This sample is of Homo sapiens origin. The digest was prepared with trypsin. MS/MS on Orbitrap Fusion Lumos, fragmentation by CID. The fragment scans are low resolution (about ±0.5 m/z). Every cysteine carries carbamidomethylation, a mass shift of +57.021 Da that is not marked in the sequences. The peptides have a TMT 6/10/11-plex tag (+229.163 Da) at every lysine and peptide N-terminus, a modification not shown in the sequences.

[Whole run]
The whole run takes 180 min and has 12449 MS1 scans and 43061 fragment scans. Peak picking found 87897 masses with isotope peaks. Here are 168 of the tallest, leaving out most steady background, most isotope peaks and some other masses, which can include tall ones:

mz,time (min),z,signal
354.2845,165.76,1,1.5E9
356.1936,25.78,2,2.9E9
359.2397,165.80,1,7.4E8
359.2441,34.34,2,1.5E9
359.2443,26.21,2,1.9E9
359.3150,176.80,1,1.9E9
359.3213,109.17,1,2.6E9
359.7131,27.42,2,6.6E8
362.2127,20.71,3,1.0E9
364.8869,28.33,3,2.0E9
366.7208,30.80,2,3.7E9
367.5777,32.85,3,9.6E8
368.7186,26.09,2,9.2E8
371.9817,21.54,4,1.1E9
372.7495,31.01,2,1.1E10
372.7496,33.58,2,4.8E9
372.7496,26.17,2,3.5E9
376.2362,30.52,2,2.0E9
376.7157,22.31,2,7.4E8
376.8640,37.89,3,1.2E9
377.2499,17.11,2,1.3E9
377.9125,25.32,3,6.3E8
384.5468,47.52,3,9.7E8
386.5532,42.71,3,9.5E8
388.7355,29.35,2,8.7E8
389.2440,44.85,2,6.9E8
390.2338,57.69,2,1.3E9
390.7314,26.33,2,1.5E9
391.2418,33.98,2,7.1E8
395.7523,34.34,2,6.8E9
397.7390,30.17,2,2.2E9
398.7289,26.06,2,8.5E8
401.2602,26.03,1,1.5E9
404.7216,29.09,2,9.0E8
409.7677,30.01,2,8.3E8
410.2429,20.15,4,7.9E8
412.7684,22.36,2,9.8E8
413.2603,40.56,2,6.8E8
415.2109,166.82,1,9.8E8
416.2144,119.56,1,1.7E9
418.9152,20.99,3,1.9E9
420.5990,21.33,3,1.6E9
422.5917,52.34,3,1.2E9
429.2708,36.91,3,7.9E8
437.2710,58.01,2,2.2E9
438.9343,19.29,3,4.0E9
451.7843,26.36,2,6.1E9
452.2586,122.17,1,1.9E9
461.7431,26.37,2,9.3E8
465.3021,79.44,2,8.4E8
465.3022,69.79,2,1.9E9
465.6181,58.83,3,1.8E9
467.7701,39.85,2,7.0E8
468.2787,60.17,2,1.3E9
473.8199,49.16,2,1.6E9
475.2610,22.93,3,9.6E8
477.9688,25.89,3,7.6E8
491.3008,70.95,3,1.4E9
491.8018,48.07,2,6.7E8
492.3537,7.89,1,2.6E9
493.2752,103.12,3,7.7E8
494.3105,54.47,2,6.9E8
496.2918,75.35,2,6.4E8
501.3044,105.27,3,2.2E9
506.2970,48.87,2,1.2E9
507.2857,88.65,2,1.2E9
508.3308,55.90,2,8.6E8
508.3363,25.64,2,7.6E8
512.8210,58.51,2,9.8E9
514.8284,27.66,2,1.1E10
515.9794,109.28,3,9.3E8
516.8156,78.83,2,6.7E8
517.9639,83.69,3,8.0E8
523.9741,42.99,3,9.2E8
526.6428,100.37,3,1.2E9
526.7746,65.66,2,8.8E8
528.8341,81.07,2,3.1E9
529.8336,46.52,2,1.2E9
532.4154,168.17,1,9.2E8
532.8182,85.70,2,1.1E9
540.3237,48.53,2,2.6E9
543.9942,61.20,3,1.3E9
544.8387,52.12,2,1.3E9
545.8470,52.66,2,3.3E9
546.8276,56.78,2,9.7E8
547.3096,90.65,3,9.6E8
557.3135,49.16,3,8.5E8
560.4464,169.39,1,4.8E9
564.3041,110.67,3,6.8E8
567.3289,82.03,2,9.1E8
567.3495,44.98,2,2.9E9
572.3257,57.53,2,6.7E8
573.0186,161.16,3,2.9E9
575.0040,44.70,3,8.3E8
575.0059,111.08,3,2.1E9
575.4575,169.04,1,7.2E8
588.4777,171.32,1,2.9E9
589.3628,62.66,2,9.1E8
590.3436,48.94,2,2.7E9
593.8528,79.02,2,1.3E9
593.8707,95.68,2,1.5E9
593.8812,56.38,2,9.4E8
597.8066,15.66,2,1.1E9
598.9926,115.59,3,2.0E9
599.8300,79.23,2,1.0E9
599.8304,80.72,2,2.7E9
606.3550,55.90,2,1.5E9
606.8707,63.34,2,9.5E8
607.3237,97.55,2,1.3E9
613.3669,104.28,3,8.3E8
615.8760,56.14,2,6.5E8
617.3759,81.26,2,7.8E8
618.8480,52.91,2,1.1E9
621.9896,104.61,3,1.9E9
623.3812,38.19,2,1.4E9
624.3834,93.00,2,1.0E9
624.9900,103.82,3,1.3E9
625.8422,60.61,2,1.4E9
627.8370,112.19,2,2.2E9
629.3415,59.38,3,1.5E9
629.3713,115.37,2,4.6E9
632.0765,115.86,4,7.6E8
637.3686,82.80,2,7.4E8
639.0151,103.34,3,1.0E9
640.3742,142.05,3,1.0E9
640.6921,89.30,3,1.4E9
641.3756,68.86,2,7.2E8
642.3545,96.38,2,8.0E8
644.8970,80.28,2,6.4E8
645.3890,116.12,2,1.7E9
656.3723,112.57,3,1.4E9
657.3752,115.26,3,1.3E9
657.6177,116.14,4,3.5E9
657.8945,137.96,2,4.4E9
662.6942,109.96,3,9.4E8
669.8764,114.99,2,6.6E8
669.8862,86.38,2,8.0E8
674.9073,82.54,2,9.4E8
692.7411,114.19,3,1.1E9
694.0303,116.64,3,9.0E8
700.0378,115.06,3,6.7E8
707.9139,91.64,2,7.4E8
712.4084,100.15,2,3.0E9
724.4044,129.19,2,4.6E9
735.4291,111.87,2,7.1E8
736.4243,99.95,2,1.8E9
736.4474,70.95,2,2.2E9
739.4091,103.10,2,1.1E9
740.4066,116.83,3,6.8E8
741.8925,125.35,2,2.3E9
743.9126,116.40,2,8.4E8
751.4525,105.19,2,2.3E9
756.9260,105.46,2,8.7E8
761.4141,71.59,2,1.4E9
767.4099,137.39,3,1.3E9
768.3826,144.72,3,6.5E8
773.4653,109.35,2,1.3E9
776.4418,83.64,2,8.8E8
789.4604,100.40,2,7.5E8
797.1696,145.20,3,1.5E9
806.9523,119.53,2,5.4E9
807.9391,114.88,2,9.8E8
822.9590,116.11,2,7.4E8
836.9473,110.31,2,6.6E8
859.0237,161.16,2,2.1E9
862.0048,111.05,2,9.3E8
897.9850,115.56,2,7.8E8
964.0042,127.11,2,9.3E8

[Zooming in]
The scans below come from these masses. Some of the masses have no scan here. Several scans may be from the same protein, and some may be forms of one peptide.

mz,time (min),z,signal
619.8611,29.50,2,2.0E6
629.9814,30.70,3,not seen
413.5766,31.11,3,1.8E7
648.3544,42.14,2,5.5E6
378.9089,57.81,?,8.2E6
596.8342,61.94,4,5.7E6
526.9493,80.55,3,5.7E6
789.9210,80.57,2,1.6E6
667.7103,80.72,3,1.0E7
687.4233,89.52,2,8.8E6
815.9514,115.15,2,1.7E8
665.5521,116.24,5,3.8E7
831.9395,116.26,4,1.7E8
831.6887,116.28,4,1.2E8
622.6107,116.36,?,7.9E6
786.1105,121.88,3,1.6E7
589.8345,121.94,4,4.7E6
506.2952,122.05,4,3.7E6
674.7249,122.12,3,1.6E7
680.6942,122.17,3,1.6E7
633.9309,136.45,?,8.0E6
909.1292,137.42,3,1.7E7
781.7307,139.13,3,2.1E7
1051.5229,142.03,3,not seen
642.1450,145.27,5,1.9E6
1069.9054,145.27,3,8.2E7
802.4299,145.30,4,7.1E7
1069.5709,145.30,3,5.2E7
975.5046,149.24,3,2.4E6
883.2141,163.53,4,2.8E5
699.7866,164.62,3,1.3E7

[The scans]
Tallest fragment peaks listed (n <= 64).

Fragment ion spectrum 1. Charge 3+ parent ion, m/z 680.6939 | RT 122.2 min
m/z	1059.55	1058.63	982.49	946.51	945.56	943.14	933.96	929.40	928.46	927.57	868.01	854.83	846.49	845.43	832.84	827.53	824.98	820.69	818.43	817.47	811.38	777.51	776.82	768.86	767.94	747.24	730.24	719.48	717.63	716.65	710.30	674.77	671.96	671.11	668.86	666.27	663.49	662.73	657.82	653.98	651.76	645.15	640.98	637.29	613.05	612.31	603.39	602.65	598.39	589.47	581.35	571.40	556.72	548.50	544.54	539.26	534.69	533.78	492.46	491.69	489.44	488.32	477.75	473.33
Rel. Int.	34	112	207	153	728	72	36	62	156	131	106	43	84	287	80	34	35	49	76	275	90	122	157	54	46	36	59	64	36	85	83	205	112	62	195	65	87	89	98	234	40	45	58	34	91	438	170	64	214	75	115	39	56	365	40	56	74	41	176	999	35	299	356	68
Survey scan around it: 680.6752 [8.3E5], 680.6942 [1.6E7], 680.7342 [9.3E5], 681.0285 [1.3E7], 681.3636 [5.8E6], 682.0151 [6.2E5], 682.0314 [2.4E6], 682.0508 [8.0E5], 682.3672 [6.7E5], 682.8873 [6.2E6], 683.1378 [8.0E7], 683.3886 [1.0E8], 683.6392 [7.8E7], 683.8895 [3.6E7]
Top hit: EQGWDHIQTIDSLLR
Assignment confidence: 0.99
Competing matches: none
From: Nuclear protein AMMECR1 (AMMECR1, Q9Y4X0)
What each peak is: 473.33 (y8(2+)), 488.32 (y4), 489.44 (y4 M+1), 491.69 (b6(2+)), 548.50 (b7(2+)), 598.39 (y10(2+)), 603.39 (y5), 612.31 (b8(2+)), 653.98 (b9-18(2+)), 662.73 (b9(2+)), 674.77 (p-18(3+)), 719.48 (b10(2+)), 776.82 (b11(2+)), 811.38 (b12-18(2+)), 817.47 (y7), 818.43 (y7 M+1), 845.43 (b5), 846.49 (b5 M+1), 868.01 (b13-18(2+)), 927.57 (y8-18), 945.56 (y8), 946.51 (y8 M+1), 982.49 (b6), 1058.63 (y9), 1059.55 (y9 M+1)

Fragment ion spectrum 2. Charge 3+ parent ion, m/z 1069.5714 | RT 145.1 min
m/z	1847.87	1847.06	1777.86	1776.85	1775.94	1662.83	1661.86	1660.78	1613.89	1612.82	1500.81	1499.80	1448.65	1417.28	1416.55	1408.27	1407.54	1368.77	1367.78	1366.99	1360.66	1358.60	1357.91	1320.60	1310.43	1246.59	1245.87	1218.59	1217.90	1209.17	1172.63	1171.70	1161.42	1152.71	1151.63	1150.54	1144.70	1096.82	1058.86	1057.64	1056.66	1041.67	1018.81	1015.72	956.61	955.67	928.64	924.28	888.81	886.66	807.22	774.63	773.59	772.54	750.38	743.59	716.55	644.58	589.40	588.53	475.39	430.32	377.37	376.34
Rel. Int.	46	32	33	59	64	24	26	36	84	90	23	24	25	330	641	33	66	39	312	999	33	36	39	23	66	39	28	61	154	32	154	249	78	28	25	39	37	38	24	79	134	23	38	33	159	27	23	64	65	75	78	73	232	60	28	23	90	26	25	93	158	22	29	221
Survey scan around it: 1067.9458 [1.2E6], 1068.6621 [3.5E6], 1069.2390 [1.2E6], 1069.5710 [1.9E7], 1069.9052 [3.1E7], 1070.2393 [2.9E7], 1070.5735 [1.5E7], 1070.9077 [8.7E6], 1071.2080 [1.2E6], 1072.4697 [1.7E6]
Top hit: TVTLQGNLDPCALYASEEEIGQLVK
Assignment confidence: 0.99
Competing matches: none
From: Uroporphyrinogen decarboxylase (UROD, P06132)
What each peak is: 376.34 (y1), 377.37 (y1 M+1), 430.32 (b2), 475.39 (y2), 588.53 (y3), 589.40 (y3 M+1), 644.58 (b4), 716.55 (y4), 750.38 (b12(2+)), 772.54 (b5), 773.59 (y5), 774.63 (y5 M+1), 807.22 (b13(2+)), 886.66 (y6), 1015.72 (y7), 1018.81 (y16(2+)), 1056.66 (b8), 1057.64 (b8 M+1), 1096.82 (b18(2+)), 1144.70 (y8), 1171.70 (b9), 1172.63 (b9 M+1), 1217.90 (b20(2+)), 1310.43 (b22(2+)), 1357.91 (b23-18(2+)), 1360.66 (y10), 1366.99 (b23(2+)), 1416.55 (b24(2+)), 1499.80 (b12), 1500.81 (b12 M+1), 1612.82 (b13), 1613.89 (b13 M+1), 1775.94 (b14), 1776.85 (b14 M+1), 1847.06 (b15), 1847.87 (b15 M+1)

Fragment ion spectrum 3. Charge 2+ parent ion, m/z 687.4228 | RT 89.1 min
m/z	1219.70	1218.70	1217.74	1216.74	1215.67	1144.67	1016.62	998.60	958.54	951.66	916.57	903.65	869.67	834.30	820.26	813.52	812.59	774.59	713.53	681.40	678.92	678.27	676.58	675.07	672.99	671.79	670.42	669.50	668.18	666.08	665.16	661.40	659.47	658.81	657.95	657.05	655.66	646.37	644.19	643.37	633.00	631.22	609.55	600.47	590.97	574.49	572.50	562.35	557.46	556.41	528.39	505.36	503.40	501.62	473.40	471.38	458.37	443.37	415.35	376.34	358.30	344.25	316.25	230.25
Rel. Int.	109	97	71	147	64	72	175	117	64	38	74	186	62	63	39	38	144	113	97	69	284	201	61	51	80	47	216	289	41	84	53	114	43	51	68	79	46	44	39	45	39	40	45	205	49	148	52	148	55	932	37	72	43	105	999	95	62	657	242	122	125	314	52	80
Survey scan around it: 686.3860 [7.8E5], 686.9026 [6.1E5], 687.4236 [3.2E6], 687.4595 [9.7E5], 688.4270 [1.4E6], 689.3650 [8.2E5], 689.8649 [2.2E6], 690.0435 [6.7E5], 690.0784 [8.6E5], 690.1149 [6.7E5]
Top hit: QLEIVGEK
Assignment confidence: 0.99
Competing matches: none
From: Protein O-mannosyl-transferase 1 (POMT1, Q9Y6A1)
What each peak is: 358.30 (b1), 376.34 (y1), 443.37 (a2), 471.38 (b2), 505.36 (y2), 562.35 (y3), 572.50 (a3), 600.47 (b3), 643.37 (y4-18), 661.40 (y4), 678.27 (p-18(2+)), 713.53 (b4), 774.59 (y5), 812.59 (b5), 813.52 (b5 M+1), 869.67 (b6), 903.65 (y6), 998.60 (b7), 1016.62 (y7)

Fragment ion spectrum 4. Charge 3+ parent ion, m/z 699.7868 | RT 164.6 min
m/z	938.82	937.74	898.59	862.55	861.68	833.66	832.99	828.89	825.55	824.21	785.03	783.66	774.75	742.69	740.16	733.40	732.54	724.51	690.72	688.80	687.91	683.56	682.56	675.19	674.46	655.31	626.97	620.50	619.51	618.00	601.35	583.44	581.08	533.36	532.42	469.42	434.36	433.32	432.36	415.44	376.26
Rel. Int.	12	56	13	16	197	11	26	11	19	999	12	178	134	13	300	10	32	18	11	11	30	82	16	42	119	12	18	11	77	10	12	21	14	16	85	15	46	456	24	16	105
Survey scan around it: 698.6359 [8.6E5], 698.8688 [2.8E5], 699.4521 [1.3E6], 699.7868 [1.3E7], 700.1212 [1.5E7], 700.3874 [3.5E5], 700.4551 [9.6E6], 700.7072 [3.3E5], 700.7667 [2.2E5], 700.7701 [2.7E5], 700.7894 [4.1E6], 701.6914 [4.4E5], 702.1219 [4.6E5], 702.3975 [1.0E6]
Top hit: AILLAILPMSLLSVGK
Assignment confidence: 0.99
Competing matches: none
From: Dolichyl pyrophosphate Glc1Man9GlcNAc2 alpha-1,3-glucosyltransferase (ALG8, Q9BVK2)
What each peak is: 376.26 (y1), 433.32 (y2), 434.36 (y2 M+1), 532.42 (y3), 533.36 (y3 M+1), 583.44 (b9(2+)), 619.51 (y4), 620.50 (y4 M+1), 674.46 (b11-18(2+)), 683.56 (b11(2+) or a5), 732.54 (y5), 733.40 (y5 M+1), 740.16 (b12(2+)), 774.75 (b13-18(2+)), 783.66 (b13(2+)), 824.21 (b14-18(2+)), 832.99 (b14(2+)), 861.68 (b15(2+)), 937.74 (b7), 938.82 (b7 M+1)

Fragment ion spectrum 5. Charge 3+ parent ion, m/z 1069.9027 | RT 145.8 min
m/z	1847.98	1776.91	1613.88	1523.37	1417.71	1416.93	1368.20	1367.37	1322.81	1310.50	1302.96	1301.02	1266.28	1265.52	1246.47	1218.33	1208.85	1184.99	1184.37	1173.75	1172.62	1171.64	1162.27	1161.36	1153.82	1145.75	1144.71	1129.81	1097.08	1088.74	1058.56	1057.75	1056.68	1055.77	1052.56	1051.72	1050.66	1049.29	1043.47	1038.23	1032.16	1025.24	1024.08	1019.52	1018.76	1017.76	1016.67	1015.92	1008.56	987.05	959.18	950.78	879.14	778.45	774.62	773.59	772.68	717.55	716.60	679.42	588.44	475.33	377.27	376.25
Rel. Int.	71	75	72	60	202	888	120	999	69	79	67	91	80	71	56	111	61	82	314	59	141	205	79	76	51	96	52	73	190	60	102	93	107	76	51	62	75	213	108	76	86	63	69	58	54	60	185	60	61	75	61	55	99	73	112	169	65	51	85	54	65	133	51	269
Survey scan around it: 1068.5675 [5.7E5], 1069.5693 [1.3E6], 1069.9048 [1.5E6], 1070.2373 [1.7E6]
Relative to scan 2, this peptide measures about 0.99 Da heavier. Recurring here: scan 2's b23(2+), b24(2+), y1, y2, y3, y4, y5 and y8.
Top hit: TVTLQGN[Deamidated]LDPCALYASEEEIGQLVK
Assignment confidence: 0.70
Competing matches: TVTLQ[Deamidated]GNLDPCALYASEEEIGQLVK (prob. 0.10); none of these (prob. 0.20)
From: Uroporphyrinogen decarboxylase (UROD, P06132)
What each peak is (best match): 376.25 (y1), 377.27 (y1 M+1), 475.33 (y2), 588.44 (y3), 716.60 (y4), 717.55 (y4 M+1), 772.68 (b5), 773.59 (y5), 959.18 (b16-18(2+)), 1097.08 (b18(2+)), 1144.71 (y8), 1218.33 (b20(2+)), 1367.37 (b23(2+)), 1416.93 (b24(2+)), 1613.88 (b13), 1776.91 (b14), 1847.98 (b15)

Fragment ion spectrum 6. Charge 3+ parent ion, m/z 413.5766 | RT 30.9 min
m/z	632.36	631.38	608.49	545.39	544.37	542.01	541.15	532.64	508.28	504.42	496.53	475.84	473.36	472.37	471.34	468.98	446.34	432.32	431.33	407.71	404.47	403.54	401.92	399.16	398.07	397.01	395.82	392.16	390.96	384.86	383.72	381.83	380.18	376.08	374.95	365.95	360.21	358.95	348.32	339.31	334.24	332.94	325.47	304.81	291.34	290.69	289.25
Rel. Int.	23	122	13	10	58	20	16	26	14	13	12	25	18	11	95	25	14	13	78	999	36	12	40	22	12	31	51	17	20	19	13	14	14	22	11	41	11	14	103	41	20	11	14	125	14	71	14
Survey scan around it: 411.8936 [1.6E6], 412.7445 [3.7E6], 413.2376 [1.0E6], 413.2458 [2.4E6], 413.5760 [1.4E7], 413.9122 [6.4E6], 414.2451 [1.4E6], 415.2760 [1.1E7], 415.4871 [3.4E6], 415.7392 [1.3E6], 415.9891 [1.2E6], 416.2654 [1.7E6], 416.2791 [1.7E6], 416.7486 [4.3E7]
Top hit: ALGHSIQQR
Assignment confidence: 0.98
Competing matches: none
From: Mitochondrial potassium channel (CCDC51, Q96ER9)
What each peak is: 304.81 (b4(2+)), 348.32 (b5(2+)), 407.71 (p-18(3+)), 431.33 (y3), 432.32 (y3 M+1), 468.98 (b7(2+)), 471.34 (b3), 472.37 (b3 M+1), 544.37 (y4), 545.39 (y4 M+1), 631.38 (y5), 632.36 (y5 M+1)

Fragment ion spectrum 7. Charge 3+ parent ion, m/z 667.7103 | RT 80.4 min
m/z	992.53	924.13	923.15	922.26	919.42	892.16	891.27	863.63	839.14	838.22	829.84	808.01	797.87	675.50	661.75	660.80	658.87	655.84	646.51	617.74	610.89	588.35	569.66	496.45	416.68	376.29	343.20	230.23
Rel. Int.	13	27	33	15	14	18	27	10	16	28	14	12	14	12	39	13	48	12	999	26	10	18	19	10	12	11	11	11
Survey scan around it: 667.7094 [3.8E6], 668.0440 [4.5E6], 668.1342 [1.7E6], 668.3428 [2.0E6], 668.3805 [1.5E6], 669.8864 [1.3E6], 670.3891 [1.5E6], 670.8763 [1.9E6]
Top hit: IVEYEKEM[Oxidation]EK
Assignment confidence: 0.90
Competing matches: none
From: ATP synthase peripheral stalk subunit d, mitochondrial (ATP5PD, O75947)
What each peak is: 661.75 (p-18(3+))

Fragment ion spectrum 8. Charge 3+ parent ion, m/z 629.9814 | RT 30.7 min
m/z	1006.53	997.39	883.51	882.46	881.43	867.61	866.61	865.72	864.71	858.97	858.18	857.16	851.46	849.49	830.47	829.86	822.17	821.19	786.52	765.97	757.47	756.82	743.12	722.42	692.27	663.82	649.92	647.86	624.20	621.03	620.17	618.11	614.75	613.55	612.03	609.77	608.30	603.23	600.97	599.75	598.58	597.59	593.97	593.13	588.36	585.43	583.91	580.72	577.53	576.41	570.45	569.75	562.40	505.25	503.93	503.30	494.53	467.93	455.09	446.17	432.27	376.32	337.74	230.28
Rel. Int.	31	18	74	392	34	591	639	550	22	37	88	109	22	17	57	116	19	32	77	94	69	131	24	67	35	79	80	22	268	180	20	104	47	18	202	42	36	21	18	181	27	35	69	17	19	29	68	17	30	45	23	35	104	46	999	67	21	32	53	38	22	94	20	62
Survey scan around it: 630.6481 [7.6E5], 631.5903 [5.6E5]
Top hit: SKGCDCCGEK
Assignment confidence: 0.99
Competing matches: none
From: Telomere-associated protein RIF1 (RIF1, Q5UIP0)
What each peak is: 376.32 (y1), 503.93 (b5(2+)), 505.25 (y2), 562.40 (y3), 583.91 (b6(2+)), 624.20 (p-18(3+)), 663.82 (b7(2+)), 722.42 (y4), 756.82 (b9(2+)), 786.52 (y9(2+)), 882.46 (y5), 883.51 (y5 M+1), 997.39 (y6), 1006.53 (b5)

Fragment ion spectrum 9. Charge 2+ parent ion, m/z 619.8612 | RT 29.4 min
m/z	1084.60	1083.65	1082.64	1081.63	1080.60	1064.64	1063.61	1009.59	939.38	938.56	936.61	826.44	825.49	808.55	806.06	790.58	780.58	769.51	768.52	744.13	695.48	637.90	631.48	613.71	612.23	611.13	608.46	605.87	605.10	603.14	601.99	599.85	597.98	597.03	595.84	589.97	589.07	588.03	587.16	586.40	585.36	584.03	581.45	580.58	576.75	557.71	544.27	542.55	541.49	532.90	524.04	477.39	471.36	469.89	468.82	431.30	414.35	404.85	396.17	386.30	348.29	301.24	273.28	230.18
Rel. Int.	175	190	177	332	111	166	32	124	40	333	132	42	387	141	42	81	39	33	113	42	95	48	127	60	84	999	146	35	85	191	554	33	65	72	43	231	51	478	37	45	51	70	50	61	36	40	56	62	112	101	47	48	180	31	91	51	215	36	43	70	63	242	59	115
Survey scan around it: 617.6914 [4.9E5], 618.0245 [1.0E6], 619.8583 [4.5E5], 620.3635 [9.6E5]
The same neutral mass as scan 6, in a different charge state. Shared peaks include that scan's b3, b7(2+), y3 and y5.
Top hit: ALGHSIQQR
Assignment confidence: 0.99
Competing matches: none
From: Mitochondrial potassium channel (CCDC51, Q96ER9)
What each peak is: 273.28 (a1), 301.24 (b1), 386.30 (a2), 414.35 (b2), 431.30 (y3), 468.82 (b7(2+)), 471.36 (b3), 532.90 (b8(2+)), 608.46 (b4), 611.13 (p-18(2+)), 631.48 (y5), 695.48 (b5), 768.52 (y6), 769.51 (y6 M+1), 780.58 (a6), 790.58 (b6-18), 808.55 (b6), 825.49 (y7), 826.44 (y7 M+1), 936.61 (b7), 938.56 (y8), 939.38 (y8 M+1), 1064.64 (b8)

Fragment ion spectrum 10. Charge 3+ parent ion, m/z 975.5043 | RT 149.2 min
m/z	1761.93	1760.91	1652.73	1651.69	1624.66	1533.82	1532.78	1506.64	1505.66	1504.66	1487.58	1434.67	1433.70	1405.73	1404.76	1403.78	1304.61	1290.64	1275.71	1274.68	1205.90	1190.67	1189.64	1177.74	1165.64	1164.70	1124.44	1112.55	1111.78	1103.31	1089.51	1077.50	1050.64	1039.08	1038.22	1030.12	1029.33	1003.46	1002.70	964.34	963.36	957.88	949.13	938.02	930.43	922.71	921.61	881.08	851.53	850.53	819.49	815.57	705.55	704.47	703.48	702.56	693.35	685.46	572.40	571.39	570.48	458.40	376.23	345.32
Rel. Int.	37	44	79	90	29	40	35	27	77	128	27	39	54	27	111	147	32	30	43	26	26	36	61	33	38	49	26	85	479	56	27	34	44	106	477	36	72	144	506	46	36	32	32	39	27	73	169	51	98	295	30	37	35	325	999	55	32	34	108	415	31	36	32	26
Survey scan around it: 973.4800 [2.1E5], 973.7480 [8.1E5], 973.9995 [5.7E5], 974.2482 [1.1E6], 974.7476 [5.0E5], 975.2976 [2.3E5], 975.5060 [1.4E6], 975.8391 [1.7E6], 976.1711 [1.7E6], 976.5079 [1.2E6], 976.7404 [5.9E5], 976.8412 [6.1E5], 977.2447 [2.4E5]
Top hit: N[Deamidated]LIPFDQMTIEDLNEAFPETK
Assignment confidence: 0.98
Competing matches: none
From: ATP synthase peripheral stalk subunit d, mitochondrial (ATP5PD, O75947)
What each peak is: 345.32 (b1), 376.23 (y1), 458.40 (b2), 571.39 (b3), 572.40 (b3 M+1), 685.46 (y4-18), 702.56 (b10(2+)), 703.48 (y4), 704.47 (y4 M+1), 850.53 (y5), 851.53 (y5 M+1), 881.08 (b13(2+)), 921.61 (y6), 922.71 (y6 M+1), 930.43 (b6), 938.02 (b14(2+)), 1002.70 (b15(2+)), 1038.22 (b16(2+)), 1050.64 (y7), 1111.78 (b17(2+)), 1164.70 (y8), 1165.64 (y8 M+1), 1177.74 (y18(2+)), 1189.64 (b8), 1190.67 (b8 M+1), 1403.78 (b10), 1404.76 (b10 M+1), 1532.78 (b11), 1533.82 (b11 M+1), 1760.91 (b13), 1761.93 (b13 M+1)

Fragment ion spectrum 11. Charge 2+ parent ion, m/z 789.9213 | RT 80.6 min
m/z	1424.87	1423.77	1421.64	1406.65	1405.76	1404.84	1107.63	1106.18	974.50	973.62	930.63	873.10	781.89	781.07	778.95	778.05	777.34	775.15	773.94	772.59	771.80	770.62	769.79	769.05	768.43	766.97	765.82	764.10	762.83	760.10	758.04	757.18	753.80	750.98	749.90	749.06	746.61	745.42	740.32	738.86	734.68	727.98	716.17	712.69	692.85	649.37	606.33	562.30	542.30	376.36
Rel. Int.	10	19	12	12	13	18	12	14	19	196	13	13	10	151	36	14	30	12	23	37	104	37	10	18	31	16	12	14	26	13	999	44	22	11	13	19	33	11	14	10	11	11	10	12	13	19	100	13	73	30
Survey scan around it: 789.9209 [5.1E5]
Top hit: GM[Oxidation]GDPVQSWK
Assignment confidence: 0.99
Competing matches: none
From: 2'-5'-oligoadenylate synthase 3 (OAS3, Q9Y6K5)
What each peak is: 376.36 (y1), 606.33 (b4), 777.34 (y4), 781.07 (p-18(2+)), 973.62 (y6), 974.50 (y6 M+1)

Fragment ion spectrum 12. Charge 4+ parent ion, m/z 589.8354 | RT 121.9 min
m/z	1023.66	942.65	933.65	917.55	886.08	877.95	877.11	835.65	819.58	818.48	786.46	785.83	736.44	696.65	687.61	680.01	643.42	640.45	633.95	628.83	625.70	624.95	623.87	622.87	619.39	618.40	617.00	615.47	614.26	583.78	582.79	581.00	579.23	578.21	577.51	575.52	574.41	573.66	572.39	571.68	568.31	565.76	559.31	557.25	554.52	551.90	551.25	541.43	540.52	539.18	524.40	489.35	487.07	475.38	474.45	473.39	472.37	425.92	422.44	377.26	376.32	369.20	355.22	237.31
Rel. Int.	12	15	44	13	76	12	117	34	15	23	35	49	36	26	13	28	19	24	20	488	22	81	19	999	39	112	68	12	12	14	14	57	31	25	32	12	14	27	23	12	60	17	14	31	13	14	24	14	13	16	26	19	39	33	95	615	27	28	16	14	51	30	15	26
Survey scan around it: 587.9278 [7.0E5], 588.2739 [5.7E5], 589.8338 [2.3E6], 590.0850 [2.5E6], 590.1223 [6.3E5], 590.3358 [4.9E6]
Top hit: VASMPQEEQELVVTIPK
Assignment confidence: 0.99
Competing matches: none
From: Bromodomain-containing protein 2 (BRD2, P25440)
What each peak is: 237.31 (y2(2+)), 376.32 (y1), 377.26 (y1 M+1), 473.39 (y2), 474.45 (y2 M+1), 618.40 (b4), 619.39 (b4 M+1), 628.83 (y9(2+)), 680.01 (b10(2+)), 736.44 (b11(2+)), 835.65 (b13(2+)), 877.11 (b14-18(2+)), 886.08 (b14(2+))

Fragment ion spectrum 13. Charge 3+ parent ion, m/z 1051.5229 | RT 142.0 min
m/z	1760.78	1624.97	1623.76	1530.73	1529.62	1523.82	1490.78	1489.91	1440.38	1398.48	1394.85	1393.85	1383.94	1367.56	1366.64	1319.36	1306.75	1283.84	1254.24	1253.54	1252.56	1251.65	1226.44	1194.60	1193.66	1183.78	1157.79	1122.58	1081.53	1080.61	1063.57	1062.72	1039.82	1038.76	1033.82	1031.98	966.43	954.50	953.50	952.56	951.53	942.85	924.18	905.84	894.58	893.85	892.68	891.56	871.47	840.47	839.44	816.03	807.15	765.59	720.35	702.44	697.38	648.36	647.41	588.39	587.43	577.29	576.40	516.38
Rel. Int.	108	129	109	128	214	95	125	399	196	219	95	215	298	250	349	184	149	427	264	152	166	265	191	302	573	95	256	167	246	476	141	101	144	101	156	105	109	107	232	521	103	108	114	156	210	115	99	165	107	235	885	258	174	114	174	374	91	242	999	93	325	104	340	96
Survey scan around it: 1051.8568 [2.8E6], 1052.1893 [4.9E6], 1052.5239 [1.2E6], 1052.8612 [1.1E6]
Top hit: QAFAPFCAEDYTESLLQLHDAEIVR
Assignment confidence: 0.99
Competing matches: none
From: Protein regulator of cytokinesis 1 (PRC1, O43663)
What each peak is: 516.38 (y4), 576.40 (b3), 577.29 (b3 M+1), 587.43 (y5), 588.39 (y5 M+1), 647.41 (b4), 648.36 (b4 M+1), 697.38 (y12(2+)), 702.44 (y6), 807.15 (b12-18(2+)), 816.03 (b12(2+)), 839.44 (y7), 840.47 (y7 M+1), 871.47 (b13-18(2+)), 891.56 (b6), 892.68 (b6 M+1), 924.18 (b14(2+)), 951.53 (y16(2+)), 952.56 (y8), 953.50 (y8 M+1), 1063.57 (y9-17), 1080.61 (y9), 1081.53 (y9 M+1), 1122.58 (b8), 1157.79 (b18(2+)), 1193.66 (y10), 1194.60 (y10 M+1), 1226.44 (b19(2+)), 1251.65 (b9), 1252.56 (b9 M+1), 1283.84 (b20(2+)), 1306.75 (y11), 1319.36 (b21(2+)), 1366.64 (b10), 1367.56 (b10 M+1), 1383.94 (b22(2+)), 1393.85 (y12), 1394.85 (y12 M+1), 1398.48 (y24(2+)), 1440.38 (b23(2+)), 1489.91 (b24(2+)), 1529.62 (b11), 1530.73 (b11 M+1)

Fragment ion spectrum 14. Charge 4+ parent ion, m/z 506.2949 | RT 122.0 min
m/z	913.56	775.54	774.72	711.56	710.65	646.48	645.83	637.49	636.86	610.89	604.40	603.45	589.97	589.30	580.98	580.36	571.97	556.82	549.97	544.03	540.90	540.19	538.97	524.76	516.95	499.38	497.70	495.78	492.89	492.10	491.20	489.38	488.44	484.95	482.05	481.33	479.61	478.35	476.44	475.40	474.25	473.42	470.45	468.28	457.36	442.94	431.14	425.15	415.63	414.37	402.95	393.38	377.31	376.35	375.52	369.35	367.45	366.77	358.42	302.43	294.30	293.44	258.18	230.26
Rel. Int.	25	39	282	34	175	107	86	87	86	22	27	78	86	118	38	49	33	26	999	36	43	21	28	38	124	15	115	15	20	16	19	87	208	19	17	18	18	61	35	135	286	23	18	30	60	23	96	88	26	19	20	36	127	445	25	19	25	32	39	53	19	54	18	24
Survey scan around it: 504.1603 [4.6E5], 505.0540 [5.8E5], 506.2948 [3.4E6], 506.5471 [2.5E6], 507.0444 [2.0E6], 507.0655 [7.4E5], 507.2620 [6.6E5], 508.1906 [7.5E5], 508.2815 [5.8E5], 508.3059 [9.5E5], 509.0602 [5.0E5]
Top hit: HAPDVVLDTLEQVK
Assignment confidence: 0.90
Competing matches: none
From: SLIT-ROBO Rho GTPase-activating protein 1 (SRGAP1, Q7Z6B7)
What each peak is: 376.35 (y1), 377.31 (y1 M+1), 425.15 (b6(2+)), 457.36 (y2-18), 538.97 (b8(2+)), 589.30 (b9(2+)), 603.45 (y3), 604.40 (y3 M+1), 636.86 (b10-18(2+)), 637.49 (y9(2+)), 645.83 (b10(2+)), 710.65 (b11(2+)), 774.72 (b12(2+))

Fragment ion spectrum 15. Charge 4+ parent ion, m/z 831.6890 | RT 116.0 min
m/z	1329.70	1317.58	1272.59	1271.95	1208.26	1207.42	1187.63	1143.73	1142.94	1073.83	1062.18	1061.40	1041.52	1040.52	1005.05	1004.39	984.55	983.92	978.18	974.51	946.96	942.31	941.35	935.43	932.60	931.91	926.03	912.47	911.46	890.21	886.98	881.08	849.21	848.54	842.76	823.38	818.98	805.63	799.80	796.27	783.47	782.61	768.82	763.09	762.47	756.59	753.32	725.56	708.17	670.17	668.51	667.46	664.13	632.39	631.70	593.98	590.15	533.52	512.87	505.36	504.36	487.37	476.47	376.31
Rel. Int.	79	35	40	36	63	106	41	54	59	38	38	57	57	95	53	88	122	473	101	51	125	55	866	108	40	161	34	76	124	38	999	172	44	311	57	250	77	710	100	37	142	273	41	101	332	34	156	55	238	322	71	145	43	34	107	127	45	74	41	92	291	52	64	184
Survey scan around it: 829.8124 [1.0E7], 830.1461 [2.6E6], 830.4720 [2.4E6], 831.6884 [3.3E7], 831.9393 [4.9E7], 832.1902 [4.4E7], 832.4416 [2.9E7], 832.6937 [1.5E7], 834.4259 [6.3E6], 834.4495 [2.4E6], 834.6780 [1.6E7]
Top hit: LLTQHENIKNEIDNYEEDYQK
Assignment confidence: 0.99
Competing matches: none
From: Spectrin beta chain, non-erythrocytic 1 (SPTBN1, Q01082)
What each peak is: 376.31 (y1), 476.47 (b6(2+)), 487.37 (y2-17), 504.36 (y2), 505.36 (y2 M+1), 533.52 (b7(2+)), 593.98 (b11(3+)), 631.70 (b12(3+)), 667.46 (y3), 670.17 (b13(3+)), 762.47 (b15(3+)), 782.61 (y4), 783.47 (y4 M+1), 848.54 (b17(3+)), 890.21 (b11(2+)), 911.46 (y5), 912.47 (y5 M+1), 946.96 (b12(2+)), 983.92 (b20(3+)), 1004.39 (b13(2+)), 1040.52 (y6), 1041.52 (y6 M+1), 1207.42 (b16(2+)), 1317.58 (y8)

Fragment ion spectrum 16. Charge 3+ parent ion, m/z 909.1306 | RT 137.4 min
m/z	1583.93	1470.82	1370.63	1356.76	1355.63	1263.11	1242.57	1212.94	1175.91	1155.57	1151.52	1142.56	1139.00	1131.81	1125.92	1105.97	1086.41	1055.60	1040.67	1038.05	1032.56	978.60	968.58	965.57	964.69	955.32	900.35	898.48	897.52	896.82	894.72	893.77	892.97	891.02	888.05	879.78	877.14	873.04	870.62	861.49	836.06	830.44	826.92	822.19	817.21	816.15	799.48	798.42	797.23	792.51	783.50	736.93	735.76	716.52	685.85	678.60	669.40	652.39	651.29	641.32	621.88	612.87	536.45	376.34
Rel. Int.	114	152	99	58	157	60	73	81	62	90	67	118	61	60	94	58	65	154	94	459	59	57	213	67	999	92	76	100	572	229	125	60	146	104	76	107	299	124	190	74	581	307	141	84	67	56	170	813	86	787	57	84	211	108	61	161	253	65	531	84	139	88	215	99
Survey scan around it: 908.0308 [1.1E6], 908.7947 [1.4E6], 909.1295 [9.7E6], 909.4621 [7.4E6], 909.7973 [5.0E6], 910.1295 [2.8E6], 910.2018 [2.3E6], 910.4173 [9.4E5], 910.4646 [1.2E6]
Top hit: TAQDANPLDSIDLSSAVFDCK
Assignment confidence: 0.99
Competing matches: none
From: TBC1 domain family member 2A (TBC1D2, Q9BYX2)
What each peak is: 376.34 (y1), 536.45 (y2), 612.87 (b10-18(2+)), 621.88 (b10(2+)), 651.29 (y3), 652.39 (y3 M+1), 669.40 (b11-18(2+)), 678.60 (b11(2+)), 685.85 (y10(2+)), 716.52 (b5), 735.76 (b12(2+)), 783.50 (b13-18(2+)), 792.51 (b13(2+)), 798.42 (y4), 799.48 (y4 M+1), 826.92 (b14-18(2+)), 830.44 (b6), 836.06 (b14(2+)), 870.62 (b15-18(2+)), 879.78 (b15(2+)), 891.02 (y14-18(2+)), 897.52 (y5), 898.48 (y5 M+1), 900.35 (y14(2+)), 964.69 (b17(2+)), 968.58 (y6), 1038.05 (b18(2+)), 1040.67 (b8), 1055.60 (y7), 1142.56 (y8), 1155.57 (b9), 1242.57 (b10), 1355.63 (b11), 1356.76 (b11 M+1), 1370.63 (y10), 1470.82 (b12), 1583.93 (b13)

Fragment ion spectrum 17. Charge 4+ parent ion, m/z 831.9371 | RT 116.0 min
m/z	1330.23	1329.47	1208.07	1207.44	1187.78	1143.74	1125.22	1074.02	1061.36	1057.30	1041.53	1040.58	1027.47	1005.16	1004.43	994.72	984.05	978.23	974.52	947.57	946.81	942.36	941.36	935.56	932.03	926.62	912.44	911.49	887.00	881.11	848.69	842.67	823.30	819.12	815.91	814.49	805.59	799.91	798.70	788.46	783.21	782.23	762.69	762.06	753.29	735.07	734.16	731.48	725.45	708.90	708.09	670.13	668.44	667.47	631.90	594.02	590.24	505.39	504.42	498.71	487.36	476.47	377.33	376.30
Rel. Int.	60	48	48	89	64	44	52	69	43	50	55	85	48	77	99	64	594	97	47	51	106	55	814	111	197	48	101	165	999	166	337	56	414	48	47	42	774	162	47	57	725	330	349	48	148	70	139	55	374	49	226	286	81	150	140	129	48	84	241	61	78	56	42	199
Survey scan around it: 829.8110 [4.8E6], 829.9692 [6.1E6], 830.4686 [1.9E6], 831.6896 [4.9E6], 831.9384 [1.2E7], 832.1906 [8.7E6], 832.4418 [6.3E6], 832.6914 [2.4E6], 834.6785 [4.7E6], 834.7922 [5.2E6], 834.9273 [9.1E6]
Top hit: LLTQ[Deamidated]HENIKNEIDNYEEDYQK
Assignment confidence: 0.25
Competing matches: LLTQHENIKN[Deamidated]EIDNYEEDYQK (prob. 0.25); LLTQHEN[Deamidated]IKNEIDNYEEDYQK (prob. 0.20); LLTQHENIKNEIDN[Deamidated]YEEDYQK (prob. 0.10); none of these (prob. 0.20)
From: Spectrin beta chain, non-erythrocytic 1 (SPTBN1, Q01082)
What each peak is (best match): 376.30 (y1), 377.33 (y1 M+1), 487.36 (y2-17), 504.42 (y2), 505.39 (y2 M+1), 631.90 (b12(3+)), 667.47 (y3), 670.13 (b13(3+)), 708.09 (b14(3+) or y9-18(2+)), 762.69 (b15(3+)), 782.23 (y4), 805.59 (b16(3+) or b5-18), 823.30 (b5), 848.69 (b17(3+)), 887.00 (b18(3+)), 911.49 (y5), 912.44 (y5 M+1), 935.56 (b6-17), 941.36 (b19(3+)), 984.05 (b20(3+)), 1004.43 (b13(2+)), 1040.58 (y6), 1041.53 (y6 M+1), 1207.44 (b16(2+))

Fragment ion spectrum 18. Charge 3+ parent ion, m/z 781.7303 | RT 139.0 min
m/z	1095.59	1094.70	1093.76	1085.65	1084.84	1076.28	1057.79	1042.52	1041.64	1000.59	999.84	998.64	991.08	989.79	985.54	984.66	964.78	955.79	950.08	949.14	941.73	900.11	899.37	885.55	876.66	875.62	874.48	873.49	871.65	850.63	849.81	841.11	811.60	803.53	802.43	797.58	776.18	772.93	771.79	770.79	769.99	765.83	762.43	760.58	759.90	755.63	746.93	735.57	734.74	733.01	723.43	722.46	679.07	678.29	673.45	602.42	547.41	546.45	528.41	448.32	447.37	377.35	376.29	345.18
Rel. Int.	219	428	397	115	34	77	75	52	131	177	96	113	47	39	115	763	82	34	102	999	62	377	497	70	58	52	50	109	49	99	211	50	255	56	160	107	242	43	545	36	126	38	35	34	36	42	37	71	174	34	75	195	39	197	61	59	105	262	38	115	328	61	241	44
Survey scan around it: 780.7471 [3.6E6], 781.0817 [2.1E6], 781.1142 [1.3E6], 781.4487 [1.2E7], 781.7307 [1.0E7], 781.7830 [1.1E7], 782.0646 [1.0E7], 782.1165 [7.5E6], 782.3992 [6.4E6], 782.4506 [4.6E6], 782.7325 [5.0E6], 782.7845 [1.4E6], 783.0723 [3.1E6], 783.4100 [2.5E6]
Top hit: no reliable match

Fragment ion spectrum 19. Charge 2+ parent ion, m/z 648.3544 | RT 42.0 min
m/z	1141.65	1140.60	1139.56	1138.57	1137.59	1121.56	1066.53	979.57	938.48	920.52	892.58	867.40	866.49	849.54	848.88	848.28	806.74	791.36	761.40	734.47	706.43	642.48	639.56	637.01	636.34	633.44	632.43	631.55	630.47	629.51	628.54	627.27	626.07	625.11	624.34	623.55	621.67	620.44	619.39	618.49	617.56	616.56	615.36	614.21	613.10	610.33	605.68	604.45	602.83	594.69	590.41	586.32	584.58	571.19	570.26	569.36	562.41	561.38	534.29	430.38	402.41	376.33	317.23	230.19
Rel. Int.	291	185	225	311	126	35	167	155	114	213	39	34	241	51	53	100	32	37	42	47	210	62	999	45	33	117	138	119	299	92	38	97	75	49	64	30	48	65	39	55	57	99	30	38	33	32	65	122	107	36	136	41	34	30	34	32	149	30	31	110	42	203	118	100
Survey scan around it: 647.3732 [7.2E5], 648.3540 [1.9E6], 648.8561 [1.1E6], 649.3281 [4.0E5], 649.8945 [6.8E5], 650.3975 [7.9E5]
Top hit: SLCGSGEK
Assignment confidence: 0.95
Competing matches: none
From: Nucleolar MIF4G domain-containing protein 1 (NOM1, Q5C9Z4)
What each peak is: 317.23 (b1), 376.33 (y1), 402.41 (a2), 430.38 (b2), 562.41 (y3 or a3), 590.41 (b3), 632.43 (y4-17), 639.56 (p-18(2+)), 706.43 (y5), 734.47 (b5), 791.36 (b6), 849.54 (y6-17), 866.49 (y6), 867.40 (y6 M+1), 892.58 (a7), 920.52 (b7), 979.57 (y7)

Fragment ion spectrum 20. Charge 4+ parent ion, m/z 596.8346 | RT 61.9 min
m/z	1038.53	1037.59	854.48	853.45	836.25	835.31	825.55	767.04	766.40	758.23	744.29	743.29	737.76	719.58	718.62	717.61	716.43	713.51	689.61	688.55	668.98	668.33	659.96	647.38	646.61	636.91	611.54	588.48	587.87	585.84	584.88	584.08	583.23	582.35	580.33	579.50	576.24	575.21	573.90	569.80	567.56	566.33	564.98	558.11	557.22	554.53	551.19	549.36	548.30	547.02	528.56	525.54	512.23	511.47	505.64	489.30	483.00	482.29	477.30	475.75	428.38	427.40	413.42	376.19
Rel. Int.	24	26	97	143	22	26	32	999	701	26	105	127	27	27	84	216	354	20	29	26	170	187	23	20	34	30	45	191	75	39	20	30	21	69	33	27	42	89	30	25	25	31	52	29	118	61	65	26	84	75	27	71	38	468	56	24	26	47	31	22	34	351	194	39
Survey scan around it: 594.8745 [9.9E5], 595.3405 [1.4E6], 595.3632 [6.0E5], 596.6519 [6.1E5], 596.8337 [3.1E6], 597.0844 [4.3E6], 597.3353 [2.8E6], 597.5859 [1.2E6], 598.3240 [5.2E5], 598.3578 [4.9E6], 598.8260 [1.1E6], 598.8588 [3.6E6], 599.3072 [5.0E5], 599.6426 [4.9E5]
Top hit: GNFPAHPVNEEKETK
Assignment confidence: 0.99
Competing matches: none
From: Isoform 4 of Microtubule-associated protein 4 (MAP4, P27816-4)
What each peak is: 376.19 (y1), 427.40 (b6(2+)), 477.30 (y2), 511.47 (y9(3+)), 548.30 (b3), 549.36 (b3 M+1), 557.22 (y10(3+)), 582.35 (b9(2+)), 588.48 (y3-18), 668.33 (y7(2+)), 716.43 (b5), 717.61 (b5 M+1), 766.40 (y9(2+)), 853.45 (b6), 854.48 (b6 M+1)

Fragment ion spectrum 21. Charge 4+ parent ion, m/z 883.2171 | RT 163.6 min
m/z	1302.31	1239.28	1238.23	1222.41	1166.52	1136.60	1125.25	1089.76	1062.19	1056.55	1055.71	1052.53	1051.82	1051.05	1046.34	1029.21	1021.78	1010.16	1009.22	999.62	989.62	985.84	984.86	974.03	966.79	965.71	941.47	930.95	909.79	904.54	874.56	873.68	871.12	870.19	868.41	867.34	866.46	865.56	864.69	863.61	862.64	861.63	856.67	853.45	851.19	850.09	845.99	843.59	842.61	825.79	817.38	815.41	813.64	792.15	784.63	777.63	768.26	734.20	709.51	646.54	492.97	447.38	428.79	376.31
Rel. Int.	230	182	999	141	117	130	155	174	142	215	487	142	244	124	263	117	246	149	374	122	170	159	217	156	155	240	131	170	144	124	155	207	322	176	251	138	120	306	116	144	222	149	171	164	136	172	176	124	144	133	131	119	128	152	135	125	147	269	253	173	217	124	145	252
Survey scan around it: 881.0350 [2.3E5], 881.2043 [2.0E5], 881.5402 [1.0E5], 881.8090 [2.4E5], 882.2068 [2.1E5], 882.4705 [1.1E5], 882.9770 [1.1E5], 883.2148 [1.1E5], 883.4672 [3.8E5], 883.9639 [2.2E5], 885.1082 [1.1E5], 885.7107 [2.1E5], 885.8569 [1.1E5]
Top hit: VPLIGFAGAPWTLMTYMVEGGGSSTMAQAK
Assignment confidence: 0.90
Competing matches: none
From: Uroporphyrinogen decarboxylase (UROD, P06132)
What each peak is: 376.31 (y1), 447.38 (y2), 646.54 (y4), 709.51 (b5), 777.63 (y5), 792.15 (y14(2+)), 856.67 (b6), 873.68 (y15(2+)), 965.71 (y7), 966.79 (y7 M+1), 984.86 (b8), 985.84 (b8 M+1), 989.62 (y17(2+)), 1046.34 (y18(2+)), 1052.53 (y8), 1055.71 (b9), 1056.55 (b9 M+1), 1089.76 (b18(2+)), 1166.52 (y10), 1238.23 (y21(2+)), 1302.31 (y23(2+))

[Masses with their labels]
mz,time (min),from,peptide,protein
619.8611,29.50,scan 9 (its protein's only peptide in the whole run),ALGHSIQQR,CCDC51 (rests on one peptide)
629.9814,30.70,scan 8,SKGCDCCGEK,RIF1
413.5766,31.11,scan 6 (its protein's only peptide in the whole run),ALGHSIQQR,CCDC51 (rests on one peptide)
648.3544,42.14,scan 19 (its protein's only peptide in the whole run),SLCGSGEK,NOM1 (rests on one peptide)
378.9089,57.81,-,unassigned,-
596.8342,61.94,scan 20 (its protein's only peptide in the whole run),GNFPAHPVNEEKETK,MAP4 (rests on one peptide)
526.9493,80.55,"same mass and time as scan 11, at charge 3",GM[Oxidation]GDPVQSWK,OAS3
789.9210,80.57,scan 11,GM[Oxidation]GDPVQSWK,OAS3
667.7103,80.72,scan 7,IVEYEKEM[Oxidation]EK,ATP5PD
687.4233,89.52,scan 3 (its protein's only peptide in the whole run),QLEIVGEK,POMT1 (rests on one peptide)
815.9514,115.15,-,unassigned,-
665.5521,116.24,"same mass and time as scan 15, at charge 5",LLTQHENIKNEIDNYEEDYQK,SPTBN1
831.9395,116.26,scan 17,LLTQ[Deamidated]HENIKNEIDNYEEDYQK (site uncertain),SPTBN1
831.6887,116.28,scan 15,LLTQHENIKNEIDNYEEDYQK,SPTBN1
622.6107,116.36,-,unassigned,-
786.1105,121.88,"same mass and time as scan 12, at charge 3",VASMPQEEQELVVTIPK,BRD2
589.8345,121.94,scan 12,VASMPQEEQELVVTIPK,BRD2
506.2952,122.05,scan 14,HAPDVVLDTLEQVK,SRGAP1
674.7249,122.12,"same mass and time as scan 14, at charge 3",HAPDVVLDTLEQVK,SRGAP1
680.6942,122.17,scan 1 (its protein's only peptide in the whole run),EQGWDHIQTIDSLLR,AMMECR1 (rests on one peptide)
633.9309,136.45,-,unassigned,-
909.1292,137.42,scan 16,TAQDANPLDSIDLSSAVFDCK,TBC1D2
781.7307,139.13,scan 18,unassigned,-
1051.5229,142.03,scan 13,QAFAPFCAEDYTESLLQLHDAEIVR,PRC1
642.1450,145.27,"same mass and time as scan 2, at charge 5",TVTLQGNLDPCALYASEEEIGQLVK,UROD
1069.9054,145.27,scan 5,TVTLQGN[Deamidated]LDPCALYASEEEIGQLVK (site uncertain),UROD
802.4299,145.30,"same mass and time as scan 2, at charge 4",TVTLQGNLDPCALYASEEEIGQLVK,UROD
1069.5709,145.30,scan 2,TVTLQGNLDPCALYASEEEIGQLVK,UROD
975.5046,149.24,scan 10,N[Deamidated]LIPFDQMTIEDLNEAFPETK,ATP5PD
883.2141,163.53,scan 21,VPLIGFAGAPWTLMTYMVEGGGSSTMAQAK,UROD
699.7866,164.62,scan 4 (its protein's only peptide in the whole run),AILLAILPMSLLSVGK,ALG8 (rests on one peptide)

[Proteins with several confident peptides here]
- Scans 2, 5 and 21: 2 peptides of Uroporphyrinogen decarboxylase (UROD, P06132). These scans cover residues 149-178 and 298-322 of its 367 residues.
- Scans 7 and 10: 2 peptides of ATP synthase peripheral stalk subunit d, mitochondrial (ATP5PD, O75947). These scans cover residues 112-121 and 124-144 of its 161 residues.